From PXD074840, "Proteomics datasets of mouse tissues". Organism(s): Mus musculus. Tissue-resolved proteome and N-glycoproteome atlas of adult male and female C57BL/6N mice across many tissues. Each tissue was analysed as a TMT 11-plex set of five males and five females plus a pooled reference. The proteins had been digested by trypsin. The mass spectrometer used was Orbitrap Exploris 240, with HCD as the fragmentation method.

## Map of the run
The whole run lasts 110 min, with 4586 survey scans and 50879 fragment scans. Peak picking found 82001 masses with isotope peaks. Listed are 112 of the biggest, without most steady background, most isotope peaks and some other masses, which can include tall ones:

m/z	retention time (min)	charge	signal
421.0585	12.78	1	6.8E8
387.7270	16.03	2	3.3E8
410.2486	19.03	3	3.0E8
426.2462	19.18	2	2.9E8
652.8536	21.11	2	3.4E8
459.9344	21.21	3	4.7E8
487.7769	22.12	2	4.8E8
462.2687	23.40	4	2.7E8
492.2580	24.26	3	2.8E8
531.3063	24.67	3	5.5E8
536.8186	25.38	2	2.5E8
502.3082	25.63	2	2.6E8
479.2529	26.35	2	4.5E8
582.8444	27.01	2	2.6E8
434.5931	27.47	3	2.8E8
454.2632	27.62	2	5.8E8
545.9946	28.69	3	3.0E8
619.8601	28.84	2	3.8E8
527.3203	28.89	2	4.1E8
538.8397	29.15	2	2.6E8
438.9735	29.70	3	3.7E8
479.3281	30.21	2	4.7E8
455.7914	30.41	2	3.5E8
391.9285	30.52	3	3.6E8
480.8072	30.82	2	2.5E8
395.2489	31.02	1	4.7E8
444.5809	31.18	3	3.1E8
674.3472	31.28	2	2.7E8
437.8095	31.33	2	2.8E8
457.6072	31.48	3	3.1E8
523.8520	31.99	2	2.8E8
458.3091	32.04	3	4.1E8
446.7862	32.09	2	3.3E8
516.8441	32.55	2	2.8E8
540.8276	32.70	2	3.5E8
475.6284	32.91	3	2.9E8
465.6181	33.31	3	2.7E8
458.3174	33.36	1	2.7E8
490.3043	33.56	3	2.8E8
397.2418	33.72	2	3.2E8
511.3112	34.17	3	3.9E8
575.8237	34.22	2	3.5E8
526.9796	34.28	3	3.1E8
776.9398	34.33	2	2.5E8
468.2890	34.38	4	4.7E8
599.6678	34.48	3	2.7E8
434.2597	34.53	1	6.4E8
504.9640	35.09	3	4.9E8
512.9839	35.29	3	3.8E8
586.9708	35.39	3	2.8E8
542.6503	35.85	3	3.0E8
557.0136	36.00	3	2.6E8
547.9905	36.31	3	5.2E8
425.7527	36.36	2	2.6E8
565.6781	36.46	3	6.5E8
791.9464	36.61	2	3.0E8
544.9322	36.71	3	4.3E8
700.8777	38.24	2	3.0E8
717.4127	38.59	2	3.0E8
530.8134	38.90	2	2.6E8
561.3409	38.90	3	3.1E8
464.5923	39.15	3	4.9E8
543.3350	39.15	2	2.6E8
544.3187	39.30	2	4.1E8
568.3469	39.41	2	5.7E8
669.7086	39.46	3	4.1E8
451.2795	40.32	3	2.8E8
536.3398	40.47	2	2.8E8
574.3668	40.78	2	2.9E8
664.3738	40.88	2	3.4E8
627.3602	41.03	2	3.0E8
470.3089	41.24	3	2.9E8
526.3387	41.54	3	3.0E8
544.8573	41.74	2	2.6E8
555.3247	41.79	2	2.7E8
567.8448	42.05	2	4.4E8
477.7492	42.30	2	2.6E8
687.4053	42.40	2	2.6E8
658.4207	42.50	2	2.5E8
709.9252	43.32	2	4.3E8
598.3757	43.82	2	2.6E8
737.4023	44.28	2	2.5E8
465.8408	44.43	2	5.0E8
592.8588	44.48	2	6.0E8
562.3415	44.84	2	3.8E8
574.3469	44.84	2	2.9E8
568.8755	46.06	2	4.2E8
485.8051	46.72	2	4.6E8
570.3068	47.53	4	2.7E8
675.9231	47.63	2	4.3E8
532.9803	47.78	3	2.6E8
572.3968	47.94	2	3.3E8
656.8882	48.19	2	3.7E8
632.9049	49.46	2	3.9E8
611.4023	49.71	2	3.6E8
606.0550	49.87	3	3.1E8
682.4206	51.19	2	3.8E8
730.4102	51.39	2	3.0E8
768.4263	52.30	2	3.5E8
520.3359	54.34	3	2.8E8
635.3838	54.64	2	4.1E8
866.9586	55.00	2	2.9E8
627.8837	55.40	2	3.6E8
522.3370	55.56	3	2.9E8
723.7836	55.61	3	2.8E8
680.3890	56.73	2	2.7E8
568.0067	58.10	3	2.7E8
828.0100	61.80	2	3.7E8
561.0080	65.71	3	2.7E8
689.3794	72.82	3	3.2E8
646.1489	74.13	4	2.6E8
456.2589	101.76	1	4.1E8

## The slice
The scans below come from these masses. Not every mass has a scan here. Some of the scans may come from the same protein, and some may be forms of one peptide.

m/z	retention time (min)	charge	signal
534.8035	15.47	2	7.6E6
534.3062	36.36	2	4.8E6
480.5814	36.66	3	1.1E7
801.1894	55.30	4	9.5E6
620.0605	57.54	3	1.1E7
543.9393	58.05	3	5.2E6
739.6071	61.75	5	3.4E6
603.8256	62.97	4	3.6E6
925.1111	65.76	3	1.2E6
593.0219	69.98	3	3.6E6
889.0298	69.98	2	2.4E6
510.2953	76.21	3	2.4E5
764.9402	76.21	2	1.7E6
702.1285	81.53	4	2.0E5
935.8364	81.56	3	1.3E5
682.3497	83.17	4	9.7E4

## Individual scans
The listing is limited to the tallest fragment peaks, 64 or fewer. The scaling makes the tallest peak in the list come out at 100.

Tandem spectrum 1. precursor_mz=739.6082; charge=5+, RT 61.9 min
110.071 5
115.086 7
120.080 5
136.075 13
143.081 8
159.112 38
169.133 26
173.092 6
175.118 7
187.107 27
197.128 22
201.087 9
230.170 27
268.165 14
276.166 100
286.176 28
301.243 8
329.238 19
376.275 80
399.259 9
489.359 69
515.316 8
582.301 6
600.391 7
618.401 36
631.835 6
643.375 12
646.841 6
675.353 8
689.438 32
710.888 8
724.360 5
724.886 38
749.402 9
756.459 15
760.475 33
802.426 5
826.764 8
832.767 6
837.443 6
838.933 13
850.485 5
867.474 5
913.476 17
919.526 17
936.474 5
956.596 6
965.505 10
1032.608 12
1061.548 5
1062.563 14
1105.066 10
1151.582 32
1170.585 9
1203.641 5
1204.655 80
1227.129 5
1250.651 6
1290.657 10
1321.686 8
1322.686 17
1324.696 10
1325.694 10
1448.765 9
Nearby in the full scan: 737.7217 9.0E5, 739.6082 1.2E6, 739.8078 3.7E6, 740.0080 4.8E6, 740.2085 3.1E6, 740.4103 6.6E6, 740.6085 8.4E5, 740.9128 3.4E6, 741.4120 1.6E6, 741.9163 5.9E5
Fragment assignments:
mz,ion
376.275,y1 +K[+229.1629]
489.359,y2 +L
618.401,y3 +E
689.438,y4 +A
760.475,y5 +A
956.596,y7 +PV
643.375,y10 2+ +SLE
187.107,b2 +SV
286.176,b3 +V
399.259,b4 +L
867.474,b8
646.841,b12 2+
675.353,b13 2+ +G
1448.765,b14 +V
724.886,b14 2+
838.933,b16 2+ +PM
749.402,b19 3+ +PDK[+229.1629]
832.767,b21 3+ +YS
913.476,b23 3+ +LE
600.391,y3-H2O
268.165,b3-H2O
159.112,a2
115.086,int AA-CO
143.081,int AA
169.133,int VP-CO
173.092,int AE-CO
197.128,int VP
201.087,int AE
110.071,H immonium
136.075,Y immonium
230.170,cleaved tag
Match: SVVLMSHLGRPDGVPMPDK[+229.1629]YSLEPVAAELK[+229.1629]
Est. probability: 99%

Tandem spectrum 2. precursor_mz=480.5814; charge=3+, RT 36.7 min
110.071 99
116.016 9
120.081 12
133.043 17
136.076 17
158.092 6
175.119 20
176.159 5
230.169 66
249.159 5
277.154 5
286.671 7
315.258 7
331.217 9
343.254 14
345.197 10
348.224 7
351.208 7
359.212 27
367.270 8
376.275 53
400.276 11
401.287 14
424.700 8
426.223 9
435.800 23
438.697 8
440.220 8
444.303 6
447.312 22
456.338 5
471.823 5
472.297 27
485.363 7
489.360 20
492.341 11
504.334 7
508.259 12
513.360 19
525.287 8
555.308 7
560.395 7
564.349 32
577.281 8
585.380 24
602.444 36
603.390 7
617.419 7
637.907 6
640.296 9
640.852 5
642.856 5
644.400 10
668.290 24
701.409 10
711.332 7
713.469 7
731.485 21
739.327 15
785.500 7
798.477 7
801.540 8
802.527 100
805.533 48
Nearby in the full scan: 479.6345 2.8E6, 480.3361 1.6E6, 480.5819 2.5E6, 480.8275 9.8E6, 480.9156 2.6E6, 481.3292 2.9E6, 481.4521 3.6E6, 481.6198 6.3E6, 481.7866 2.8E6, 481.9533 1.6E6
Fragment assignments:
mz,ion
175.119,y1 +R
401.287,y3 +LI
564.349,y4 +Y
701.409,y5 +H
351.208,y5 2+
345.197,b1 +[+229.1629]-D
508.259,b2 +Y
668.290,b3 +C[+57.0215]
739.327,b4 +A
438.697,b5 2+ +H
158.092,y1-NH3
640.296,a3
711.332,a4
110.071,H immonium
133.043,C(cam) immonium
136.076,Y immonium
230.169,cleaved tag
Match: [+229.1629]-DYC[+57.0215]AHYLIR
Est. probability: 99%

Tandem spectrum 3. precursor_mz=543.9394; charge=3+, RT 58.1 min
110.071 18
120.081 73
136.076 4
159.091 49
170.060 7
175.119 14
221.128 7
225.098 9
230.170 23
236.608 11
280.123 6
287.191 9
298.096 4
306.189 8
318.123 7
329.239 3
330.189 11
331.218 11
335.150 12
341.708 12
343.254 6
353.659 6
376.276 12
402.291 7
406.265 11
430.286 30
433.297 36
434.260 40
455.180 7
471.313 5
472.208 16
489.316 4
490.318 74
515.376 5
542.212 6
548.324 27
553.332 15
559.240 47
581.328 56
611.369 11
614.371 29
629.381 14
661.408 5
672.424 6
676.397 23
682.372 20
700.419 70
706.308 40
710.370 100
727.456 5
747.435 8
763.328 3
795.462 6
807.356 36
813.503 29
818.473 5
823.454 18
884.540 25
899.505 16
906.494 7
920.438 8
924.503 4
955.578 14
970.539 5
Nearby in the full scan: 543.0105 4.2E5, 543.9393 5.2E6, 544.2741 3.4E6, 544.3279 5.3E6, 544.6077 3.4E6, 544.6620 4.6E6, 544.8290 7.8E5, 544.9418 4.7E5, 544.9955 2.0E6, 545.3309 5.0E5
Fragment assignments:
mz,ion
175.119,y1 +R
335.150,y2 +C[+57.0215]
472.208,y3 +H
236.608,y3 2+
559.240,y4 +S
280.123,y4 2+
706.308,y5 +F
353.659,y5 2+
807.356,y6 +T
920.438,y7 +L
287.191,b1 +[+229.1629]-G
434.260,b2 +F
581.328,b3 +F
710.370,b4 +E
823.454,b5 +L
924.503,b6 +T
318.123,y2-NH3
455.180,y3-NH3
542.212,y4-NH3
906.494,b6-H2O
406.265,a2
553.332,a3
682.372,a4
795.462,a5
225.098,int SH
298.096,int HC[+57.0215]
110.071,H immonium
120.081,F immonium
230.170,cleaved tag
Match: [+229.1629]-GFFELTFSHC[+57.0215]R
Est. probability: 99%

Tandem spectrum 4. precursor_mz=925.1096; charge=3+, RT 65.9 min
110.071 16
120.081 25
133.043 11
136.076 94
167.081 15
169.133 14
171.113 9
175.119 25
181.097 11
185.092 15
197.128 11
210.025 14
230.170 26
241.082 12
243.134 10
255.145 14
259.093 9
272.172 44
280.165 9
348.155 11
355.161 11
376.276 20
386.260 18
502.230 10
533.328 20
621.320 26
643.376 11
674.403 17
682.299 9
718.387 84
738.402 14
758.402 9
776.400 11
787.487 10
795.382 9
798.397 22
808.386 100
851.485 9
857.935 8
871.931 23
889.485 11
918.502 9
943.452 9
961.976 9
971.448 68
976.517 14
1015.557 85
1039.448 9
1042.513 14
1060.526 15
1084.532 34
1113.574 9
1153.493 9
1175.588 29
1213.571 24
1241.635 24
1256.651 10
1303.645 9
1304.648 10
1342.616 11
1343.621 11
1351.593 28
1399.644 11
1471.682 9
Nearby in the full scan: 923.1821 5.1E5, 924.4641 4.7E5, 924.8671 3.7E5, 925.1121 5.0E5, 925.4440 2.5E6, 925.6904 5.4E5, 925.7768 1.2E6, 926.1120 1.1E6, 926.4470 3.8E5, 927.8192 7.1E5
Fragment assignments:
mz,ion
175.119,y1 +R
272.172,y2 +P
718.387,y6
918.502,y8 +SL
1015.557,y9 +P
1175.588,y10 +C[+57.0215]
1303.645,y11 +Q
386.260,b2 +[+229.1629]-GV
533.328,b3 +F
808.386,b5 +C[+57.0215]D
971.448,b6 +Y
1084.532,b7 +L
1213.571,b8 +E
1342.616,b9 +E
1399.644,b10 +G
255.145,y2-NH3
943.452,a6
167.081,int PS-H2O
169.133,int VP-CO
185.092,int PS
197.128,int VP
241.082,int EE-H2O
243.134,int LE
259.093,int EE
348.155,int PSY
120.081,F immonium
133.043,C(cam) immonium
136.076,Y immonium
230.170,cleaved tag
1304.648,y11 iso1
1343.621,b9 iso1
Match: [+229.1629]-GVFC[+57.0215]DYLEEGAQC[+57.0215]PSLPSYVPR
Est. probability: 99%

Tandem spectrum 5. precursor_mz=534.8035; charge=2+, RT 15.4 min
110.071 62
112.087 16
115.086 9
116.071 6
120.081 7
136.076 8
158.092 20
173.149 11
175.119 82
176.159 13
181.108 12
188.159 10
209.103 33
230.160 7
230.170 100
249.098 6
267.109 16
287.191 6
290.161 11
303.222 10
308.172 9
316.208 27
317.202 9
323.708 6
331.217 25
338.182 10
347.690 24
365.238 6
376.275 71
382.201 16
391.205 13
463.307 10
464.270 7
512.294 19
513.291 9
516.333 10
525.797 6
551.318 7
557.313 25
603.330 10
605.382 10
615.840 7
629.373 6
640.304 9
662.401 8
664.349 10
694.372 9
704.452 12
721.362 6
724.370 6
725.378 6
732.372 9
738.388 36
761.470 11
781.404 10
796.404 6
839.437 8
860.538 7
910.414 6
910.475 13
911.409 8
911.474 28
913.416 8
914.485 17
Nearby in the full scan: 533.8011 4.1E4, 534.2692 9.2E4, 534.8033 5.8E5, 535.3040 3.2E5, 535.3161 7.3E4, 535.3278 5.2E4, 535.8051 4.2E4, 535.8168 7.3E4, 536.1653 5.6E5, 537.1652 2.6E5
Fragment assignments:
mz,ion
175.119,y1 +R
512.294,y4 +HSI
738.388,y6 +PE
331.217,b1 +[+229.1629]-T
557.313,b3 +PE
694.372,b4 +H
347.690,b4 2+
781.404,b5 +S
391.205,b5 2+
158.092,y1-NH3
721.362,y6-NH3
382.201,b5-H2O 2+
303.222,a1
525.797,precursor-H2O 2+
338.182,int HSI
110.071,H immonium
112.087,R-NH3 immonium
230.170,cleaved tag
Match: [+229.1629]-TPEHSIR
Est. probability: 90%

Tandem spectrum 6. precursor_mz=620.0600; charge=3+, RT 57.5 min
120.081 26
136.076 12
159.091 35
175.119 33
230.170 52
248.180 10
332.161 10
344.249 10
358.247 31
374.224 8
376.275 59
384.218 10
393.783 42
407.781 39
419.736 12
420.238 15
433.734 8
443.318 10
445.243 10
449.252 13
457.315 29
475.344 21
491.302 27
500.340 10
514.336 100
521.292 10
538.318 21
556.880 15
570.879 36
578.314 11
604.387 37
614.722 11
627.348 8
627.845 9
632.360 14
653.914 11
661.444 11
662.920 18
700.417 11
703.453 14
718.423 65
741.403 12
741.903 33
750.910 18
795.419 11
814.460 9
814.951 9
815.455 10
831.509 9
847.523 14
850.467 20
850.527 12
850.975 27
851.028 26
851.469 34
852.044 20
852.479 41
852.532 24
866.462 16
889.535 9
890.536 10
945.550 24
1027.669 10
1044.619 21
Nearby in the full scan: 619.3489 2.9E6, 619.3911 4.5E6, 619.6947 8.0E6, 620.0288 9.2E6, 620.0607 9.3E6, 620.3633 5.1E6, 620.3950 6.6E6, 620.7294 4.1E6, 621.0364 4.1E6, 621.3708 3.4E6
Fragment assignments:
mz,ion
175.119,y1 +R
718.423,y6
831.509,y7 +I
945.550,y8 +N
1044.619,y9 +V
358.247,b2 2+ +[+229.1629]-K[+229.1629]Q
407.781,b3 2+ +V
457.315,b4 2+ +V
1027.669,b5 +N
514.336,b5 2+
570.879,b6 2+ +I
662.920,b8 2+ +PS
700.417,y6-H2O
653.914,b8-H2O 2+
332.161,int PSF
445.243,int IPSF
120.081,F immonium
230.170,cleaved tag
Match: [+229.1629]-K[+229.1629]QVVNIPSFIVR
Est. probability: 99%

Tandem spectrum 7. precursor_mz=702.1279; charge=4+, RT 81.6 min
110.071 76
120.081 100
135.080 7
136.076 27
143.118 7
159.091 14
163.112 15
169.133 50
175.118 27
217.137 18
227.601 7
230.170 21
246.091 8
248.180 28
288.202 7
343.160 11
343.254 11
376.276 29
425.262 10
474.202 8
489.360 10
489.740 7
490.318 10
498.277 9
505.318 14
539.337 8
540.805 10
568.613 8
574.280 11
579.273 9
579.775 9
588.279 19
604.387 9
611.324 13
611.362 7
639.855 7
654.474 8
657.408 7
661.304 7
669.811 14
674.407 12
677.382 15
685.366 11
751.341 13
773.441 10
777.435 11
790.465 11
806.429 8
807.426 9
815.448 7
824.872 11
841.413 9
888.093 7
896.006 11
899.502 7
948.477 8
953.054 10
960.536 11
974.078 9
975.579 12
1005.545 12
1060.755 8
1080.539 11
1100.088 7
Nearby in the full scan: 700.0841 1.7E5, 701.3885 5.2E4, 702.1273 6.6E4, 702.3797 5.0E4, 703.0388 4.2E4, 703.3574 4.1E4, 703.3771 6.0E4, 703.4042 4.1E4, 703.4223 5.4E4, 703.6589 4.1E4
Fragment assignments:
mz,ion
376.276,y1 +K[+229.1629]
505.318,y2 +E
604.387,y3 +V
343.254,b1 +[+229.1629]-L
654.474,b4 +LVV
639.855,b10 2+
806.429,b12 2+ +WF
110.071,H immonium
120.081,F immonium
159.091,W immonium
230.170,cleaved tag
Match: [+229.1629]-LLVVPMDGSHWFTMQMVVEK[+229.1629]
Est. probability: 90%

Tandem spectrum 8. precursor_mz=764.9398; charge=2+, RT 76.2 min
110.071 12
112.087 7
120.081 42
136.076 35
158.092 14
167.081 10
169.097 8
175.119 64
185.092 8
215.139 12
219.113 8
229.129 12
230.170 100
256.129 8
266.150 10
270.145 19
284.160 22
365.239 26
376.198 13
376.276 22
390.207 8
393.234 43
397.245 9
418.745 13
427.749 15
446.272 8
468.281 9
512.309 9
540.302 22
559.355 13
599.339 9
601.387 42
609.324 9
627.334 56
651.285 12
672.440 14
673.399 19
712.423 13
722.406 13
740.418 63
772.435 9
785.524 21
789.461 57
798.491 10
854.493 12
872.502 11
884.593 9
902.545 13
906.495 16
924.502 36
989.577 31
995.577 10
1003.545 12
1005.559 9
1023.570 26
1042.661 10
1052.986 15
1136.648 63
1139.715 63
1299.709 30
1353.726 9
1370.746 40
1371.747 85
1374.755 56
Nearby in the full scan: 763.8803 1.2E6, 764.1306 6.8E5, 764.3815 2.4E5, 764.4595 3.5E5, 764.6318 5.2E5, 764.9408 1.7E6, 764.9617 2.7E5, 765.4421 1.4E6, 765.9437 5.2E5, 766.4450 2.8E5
Fragment assignments:
mz,ion
175.119,y1 +R
789.461,y7
902.545,y8 +L
989.577,y9 +S
393.234,b1 +[+229.1629]-Y
540.302,b2 +F
627.334,b3 +S
740.418,b4 +L
924.502,b6 +PS
1023.570,b7 +V
1136.648,b8 +I
158.092,y1-NH3
229.129,y2-NH3
376.198,y3-NH3
772.435,y7-NH3
609.324,b3-H2O
722.406,b4-H2O
906.495,b6-H2O
1005.559,b7-H2O
365.239,a1
512.309,a2
599.339,a3
712.423,a4
995.577,a7
167.081,int PS-H2O
185.092,int PS
219.113,int FA
266.150,int PSV-H2O
284.160,int PSV
397.245,int LPSV
112.087,R-NH3 immonium
120.081,F immonium
136.076,Y immonium
230.170,cleaved tag
Match: [+229.1629]-YFSLPSVIFAR
Est. probability: 99%

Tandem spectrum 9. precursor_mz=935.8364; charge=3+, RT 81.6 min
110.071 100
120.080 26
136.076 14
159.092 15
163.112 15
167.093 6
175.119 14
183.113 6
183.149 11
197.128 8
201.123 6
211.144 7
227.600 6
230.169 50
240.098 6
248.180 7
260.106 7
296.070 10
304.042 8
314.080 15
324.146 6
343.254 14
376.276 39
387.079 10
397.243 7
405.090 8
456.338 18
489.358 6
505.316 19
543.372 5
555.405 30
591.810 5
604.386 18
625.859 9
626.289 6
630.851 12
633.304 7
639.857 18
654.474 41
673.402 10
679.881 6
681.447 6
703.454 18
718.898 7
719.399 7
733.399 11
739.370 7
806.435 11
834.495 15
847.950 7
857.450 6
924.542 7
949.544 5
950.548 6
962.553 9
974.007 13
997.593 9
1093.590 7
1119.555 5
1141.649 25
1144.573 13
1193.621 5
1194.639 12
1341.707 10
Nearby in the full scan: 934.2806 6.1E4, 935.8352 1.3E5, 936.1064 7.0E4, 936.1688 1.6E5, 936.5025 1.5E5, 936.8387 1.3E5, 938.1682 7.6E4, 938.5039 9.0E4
Same neutral mass as scan 7, in a different charge state and at about the same time. Recurring here: scan 7's b1, b4, b10 2+, b12 2+, y1, y2 and y3.
Fragment assignments:
mz,ion
376.276,y1 +K[+229.1629]
505.316,y2 +E
604.386,y3 +V
703.454,y4 +V
834.495,y5 +M
962.553,y6 +Q
1093.590,y7 +M
1194.639,y8 +T
1341.707,y9 +F
343.254,b1 +[+229.1629]-L
456.338,b2 +L
555.405,b3 +V
654.474,b4 +V
997.593,b7 +PMD
1141.649,b9 +GS
639.857,b10 2+ +H
806.435,b12 2+ +WF
630.851,b10-H2O 2+
847.950,b13-H2O 2+
197.128,int VP
260.106,int MQ
324.146,int HW
110.071,H immonium
120.080,F immonium
159.092,W immonium
230.169,cleaved tag
Match: [+229.1629]-LLVVPMDGSHWFTMQMVVEK[+229.1629]
Est. probability: 99%

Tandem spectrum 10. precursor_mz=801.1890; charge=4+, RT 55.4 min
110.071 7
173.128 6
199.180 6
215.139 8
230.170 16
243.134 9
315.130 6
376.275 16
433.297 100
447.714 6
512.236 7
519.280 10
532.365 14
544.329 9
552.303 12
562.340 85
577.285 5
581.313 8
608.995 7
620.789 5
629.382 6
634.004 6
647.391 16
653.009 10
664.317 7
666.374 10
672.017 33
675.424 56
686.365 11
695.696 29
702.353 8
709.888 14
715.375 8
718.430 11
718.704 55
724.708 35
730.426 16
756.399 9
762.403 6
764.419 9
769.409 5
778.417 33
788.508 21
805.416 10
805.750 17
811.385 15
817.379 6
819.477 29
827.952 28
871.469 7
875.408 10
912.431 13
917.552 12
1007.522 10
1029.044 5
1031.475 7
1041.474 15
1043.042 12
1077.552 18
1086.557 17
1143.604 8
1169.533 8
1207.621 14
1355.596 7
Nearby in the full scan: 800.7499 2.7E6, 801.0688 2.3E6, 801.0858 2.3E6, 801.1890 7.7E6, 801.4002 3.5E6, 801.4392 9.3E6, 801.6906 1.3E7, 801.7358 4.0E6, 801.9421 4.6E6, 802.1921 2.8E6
Fragment assignments:
mz,ion
376.275,y1 +K[+229.1629]
433.297,y2 +G
562.340,y3 +E
675.424,y4 +L
788.508,y5 +L
917.552,y6 +E
875.408,b5
666.374,b7 2+ +K[+229.1629]V
709.888,b8 2+ +S
778.417,b9 2+ +H
519.280,b9 3+
827.952,b10 2+ +V
552.303,b10 3+
871.469,b11 2+ +S
581.313,b11 3+
634.004,b13 3+ +TG
653.009,b14 3+ +G
1007.522,b15 2+ +G
672.017,b15 3+
1043.042,b16 2+ +A
695.696,b16 3+
1086.557,b17 2+ +S
724.708,b17 3+
762.403,b18 3+ +L
1207.621,b19 2+ +E
805.416,b19 3+
544.329,y3-H2O
769.409,b9-H2O 2+
1077.552,b17-H2O 2+
215.139,int LE-CO
243.134,int LE
110.071,H immonium
230.170,cleaved tag
805.750,b19 3+ iso1
Match: [+229.1629]-WNTEDK[+229.1629]VSHVSTGGGASLELLEGK[+229.1629]
Est. probability: 99%
Probable second peptide in the scan: [+229.1629]-MTDSFTEQADQVTADVGK[+229.1629] (3+, m/z 801.07): y3 532.365, b3 577.285, y4 647.391, b4 664.317, y5 718.430, b5 811.385, y6 819.477, b6 912.431, b7 1041.474, b8 1169.533, b10 1355.596

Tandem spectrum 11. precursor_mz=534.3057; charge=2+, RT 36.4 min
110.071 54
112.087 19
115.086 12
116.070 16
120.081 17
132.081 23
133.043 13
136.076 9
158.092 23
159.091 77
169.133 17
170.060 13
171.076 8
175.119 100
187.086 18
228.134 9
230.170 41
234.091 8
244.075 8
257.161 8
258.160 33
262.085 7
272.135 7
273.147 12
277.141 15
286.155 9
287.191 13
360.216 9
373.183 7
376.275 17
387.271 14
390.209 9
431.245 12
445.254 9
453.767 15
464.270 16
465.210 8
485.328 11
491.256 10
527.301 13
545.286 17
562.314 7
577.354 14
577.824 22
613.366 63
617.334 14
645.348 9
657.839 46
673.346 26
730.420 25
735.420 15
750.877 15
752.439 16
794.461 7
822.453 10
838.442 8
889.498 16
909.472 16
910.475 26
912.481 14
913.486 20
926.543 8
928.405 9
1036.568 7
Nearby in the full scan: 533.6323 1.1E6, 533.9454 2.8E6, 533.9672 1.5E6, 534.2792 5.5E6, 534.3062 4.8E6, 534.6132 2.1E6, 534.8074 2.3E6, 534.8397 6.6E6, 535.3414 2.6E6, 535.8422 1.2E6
Fragment assignments:
mz,ion
175.119,y1 +R
390.209,y4 +GSA
491.256,y5 +T
464.270,b2 +[+229.1629]-SF
577.354,b3 +L
735.420,b5 +TG
822.453,b6 +S
158.092,y1-NH3
373.183,y4-NH3
794.461,a6
112.087,R-NH3 immonium
120.081,F immonium
230.170,cleaved tag
Match: [+229.1629]-SFLTGSAR
Est. probability: 99%

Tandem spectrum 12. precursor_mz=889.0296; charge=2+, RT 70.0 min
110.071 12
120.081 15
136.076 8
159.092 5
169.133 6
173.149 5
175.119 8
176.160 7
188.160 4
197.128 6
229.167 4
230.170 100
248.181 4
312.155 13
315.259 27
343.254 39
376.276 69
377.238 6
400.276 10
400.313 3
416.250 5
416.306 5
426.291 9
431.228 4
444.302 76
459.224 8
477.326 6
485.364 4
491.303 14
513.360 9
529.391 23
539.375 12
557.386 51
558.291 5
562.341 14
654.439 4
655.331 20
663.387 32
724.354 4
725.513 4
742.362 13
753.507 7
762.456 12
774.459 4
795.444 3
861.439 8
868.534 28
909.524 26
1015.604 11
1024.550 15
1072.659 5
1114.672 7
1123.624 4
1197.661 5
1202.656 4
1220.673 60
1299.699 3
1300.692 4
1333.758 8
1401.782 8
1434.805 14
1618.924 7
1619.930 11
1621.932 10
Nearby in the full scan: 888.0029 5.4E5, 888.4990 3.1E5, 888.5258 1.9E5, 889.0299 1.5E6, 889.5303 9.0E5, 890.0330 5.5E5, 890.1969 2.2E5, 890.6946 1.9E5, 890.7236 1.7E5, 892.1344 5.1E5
Fragment assignments:
mz,ion
376.276,y1 +K[+229.1629]
491.303,y2 +D
562.341,y3 +A
663.387,y4 +T
762.456,y5 +V
909.524,y6 +F
1024.550,y7 +D
1123.624,y8 +V
1220.673,y9 +P
1333.758,y10 +L
1434.805,y11 +T
343.254,b1 +[+229.1629]-I
444.302,b2 +T
557.386,b3 +L
654.439,b4 +P
753.507,b5 +V
868.534,b6 +D
1015.604,b7 +F
1114.672,b8 +V
1401.782,b11 +TAD
1202.656,y9-H2O
426.291,b2-H2O
539.375,b3-H2O
315.259,a1
416.306,a2
529.391,a3
725.513,a5
169.133,int PV-CO
197.128,int PV
312.155,int PVD
459.224,int PVDF
558.291,int PVDFV
120.081,F immonium
230.170,cleaved tag
Match: [+229.1629]-ITLPVDFVTADK[+229.1629]
Est. probability: 99%

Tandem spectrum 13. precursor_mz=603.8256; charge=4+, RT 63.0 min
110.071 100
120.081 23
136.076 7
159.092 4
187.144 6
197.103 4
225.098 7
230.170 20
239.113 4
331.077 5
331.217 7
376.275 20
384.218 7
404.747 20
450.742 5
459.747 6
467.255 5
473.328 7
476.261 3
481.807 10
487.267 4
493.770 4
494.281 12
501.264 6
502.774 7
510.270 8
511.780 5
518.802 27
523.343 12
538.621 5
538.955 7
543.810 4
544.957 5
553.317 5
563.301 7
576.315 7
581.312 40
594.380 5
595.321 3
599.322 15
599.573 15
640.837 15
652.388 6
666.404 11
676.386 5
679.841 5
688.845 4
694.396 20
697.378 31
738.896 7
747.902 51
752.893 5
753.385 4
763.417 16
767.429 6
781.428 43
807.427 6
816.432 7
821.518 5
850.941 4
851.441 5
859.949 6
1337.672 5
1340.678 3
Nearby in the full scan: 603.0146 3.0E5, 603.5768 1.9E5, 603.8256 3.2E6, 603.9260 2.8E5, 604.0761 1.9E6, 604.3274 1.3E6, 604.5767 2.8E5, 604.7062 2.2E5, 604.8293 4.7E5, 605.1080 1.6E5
Fragment assignments:
mz,ion
376.275,y1 +K[+229.1629]
523.343,y2 +F
652.388,y3 +E
404.747,y4 2+ +R
518.802,y6 2+ +LD
576.315,y7 2+ +D
640.837,y8 2+ +E
697.378,y9 2+ +L
747.902,y10 2+ +T
816.432,y11 2+ +H
859.949,y12 2+ +S
331.217,b1 +[+229.1629]-T
494.281,b2 +Y
581.312,b3 +S
694.396,b4 +I
781.428,b5 +S
459.747,b6 2+ +H
510.270,b7 2+ +T
688.845,b10 2+ +LED
738.896,y10-H2O 2+
807.427,y11-H2O 2+
850.941,y12-H2O 2+
851.441,y12-NH3 2+
563.301,b3-H2O
676.386,b4-H2O
763.417,b5-H2O
450.742,b6-H2O 2+
501.264,b7-H2O 2+
679.841,b10-H2O 2+
553.317,a3
666.404,a4
599.322,precursor-H2O 4+
599.573,precursor-NH3 4+
197.103,int SH-CO
225.098,int SH
239.113,int HT
110.071,H immonium
120.081,F immonium
136.076,Y immonium
230.170,cleaved tag
Match: [+229.1629]-TYSISHTLEDLDREFK[+229.1629]
Est. probability: 99%

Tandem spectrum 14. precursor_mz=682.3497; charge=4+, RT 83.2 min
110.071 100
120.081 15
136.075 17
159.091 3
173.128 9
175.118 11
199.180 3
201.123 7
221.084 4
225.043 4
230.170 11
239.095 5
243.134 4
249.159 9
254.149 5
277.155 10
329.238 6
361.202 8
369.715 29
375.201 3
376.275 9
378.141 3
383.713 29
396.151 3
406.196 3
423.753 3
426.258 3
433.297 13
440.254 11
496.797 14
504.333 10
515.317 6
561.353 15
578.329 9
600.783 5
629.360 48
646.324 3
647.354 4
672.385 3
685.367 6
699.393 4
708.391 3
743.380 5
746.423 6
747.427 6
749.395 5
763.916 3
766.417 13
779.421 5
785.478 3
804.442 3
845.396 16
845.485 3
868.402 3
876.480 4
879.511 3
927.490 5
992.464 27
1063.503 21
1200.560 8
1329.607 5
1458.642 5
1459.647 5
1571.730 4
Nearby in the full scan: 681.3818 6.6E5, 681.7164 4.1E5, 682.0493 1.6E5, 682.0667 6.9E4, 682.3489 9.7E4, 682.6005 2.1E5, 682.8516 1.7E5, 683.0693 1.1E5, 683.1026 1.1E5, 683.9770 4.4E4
Fragment assignments:
mz,ion
175.118,y1 +R
685.367,y5
845.396,y6 +C[+57.0215]
992.464,y7 +F
1063.503,y8 +A
1200.560,y9 +H
600.783,y9 2+
1329.607,y10 +E
1458.642,y11 +E
1571.730,y12 +I
329.238,b1 +[+229.1629]-V
515.317,b2 +W
629.360,b3 +N
766.417,b4 +H
383.713,b4 2+
879.511,b5 +L
440.254,b5 2+
496.797,b6 2+ +I
578.329,b7 2+ +Y
699.393,b9 2+ +IE
763.916,b10 2+ +E
749.395,b4-NH3
375.201,b4-NH3 2+
243.134,int IE
249.159,int IY-CO
277.155,int IY
378.141,int EEH-H2O
396.151,int EEH
406.196,int YIE
110.071,H immonium
120.081,F immonium
136.075,Y immonium
159.091,W immonium
230.170,cleaved tag
1459.647,y11 iso1
Match: [+229.1629]-VWNHLIYIEEHAFC[+57.0215]SYFLR
Est. probability: 99%

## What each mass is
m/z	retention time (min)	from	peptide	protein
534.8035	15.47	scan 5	[+229.1629]-TPEHSIR	Ugt1a9
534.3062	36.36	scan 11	[+229.1629]-SFLTGSAR	Ugt1a9
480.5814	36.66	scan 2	[+229.1629]-DYC[+57.0215]AHYLIR	Ndufb7
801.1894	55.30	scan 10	[+229.1629]-WNTEDK[+229.1629]VSHVSTGGGASLELLEGK[+229.1629]	Pgk1
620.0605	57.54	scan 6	[+229.1629]-K[+229.1629]QVVNIPSFIVR	Rps9
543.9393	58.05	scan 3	[+229.1629]-GFFELTFSHC[+57.0215]R	Ugt1a9
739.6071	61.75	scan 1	SVVLMSHLGRPDGVPMPDK[+229.1629]YSLEPVAAELK[+229.1629]	Pgk1
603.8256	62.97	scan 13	[+229.1629]-TYSISHTLEDLDREFK[+229.1629]	Ugt1a9
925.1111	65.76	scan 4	[+229.1629]-GVFC[+57.0215]DYLEEGAQC[+57.0215]PSLPSYVPR	Ugt1a9
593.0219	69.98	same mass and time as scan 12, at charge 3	[+229.1629]-ITLPVDFVTADK[+229.1629]	Pgk1
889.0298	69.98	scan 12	[+229.1629]-ITLPVDFVTADK[+229.1629]	Pgk1
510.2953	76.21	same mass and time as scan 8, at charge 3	[+229.1629]-YFSLPSVIFAR	Ugt1a9
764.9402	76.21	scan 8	[+229.1629]-YFSLPSVIFAR	Ugt1a9
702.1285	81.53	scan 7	[+229.1629]-LLVVPMDGSHWFTMQMVVEK[+229.1629]	Ugt1a9
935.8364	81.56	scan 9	[+229.1629]-LLVVPMDGSHWFTMQMVVEK[+229.1629]	Ugt1a9
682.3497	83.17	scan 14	[+229.1629]-VWNHLIYIEEHAFC[+57.0215]SYFLR	Ugt1a9

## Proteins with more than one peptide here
- Scans 1, 10 and 12: 3 peptides of Phosphoglycerate kinase 1 (Pgk1, P09411). These scans cover residues 57-86, 280-291 and 383-406 of its 417 residues.
- Scans 3, 4, 5, 7, 8, 9, 11, 13 and 14: 8 peptides of UDP-glucuronosyltransferase 1A9 (Ugt1a9, Q62452). These scans cover residues 26-45, 74-89, 98-123, 158-190 and 205-223 of its 528 residues.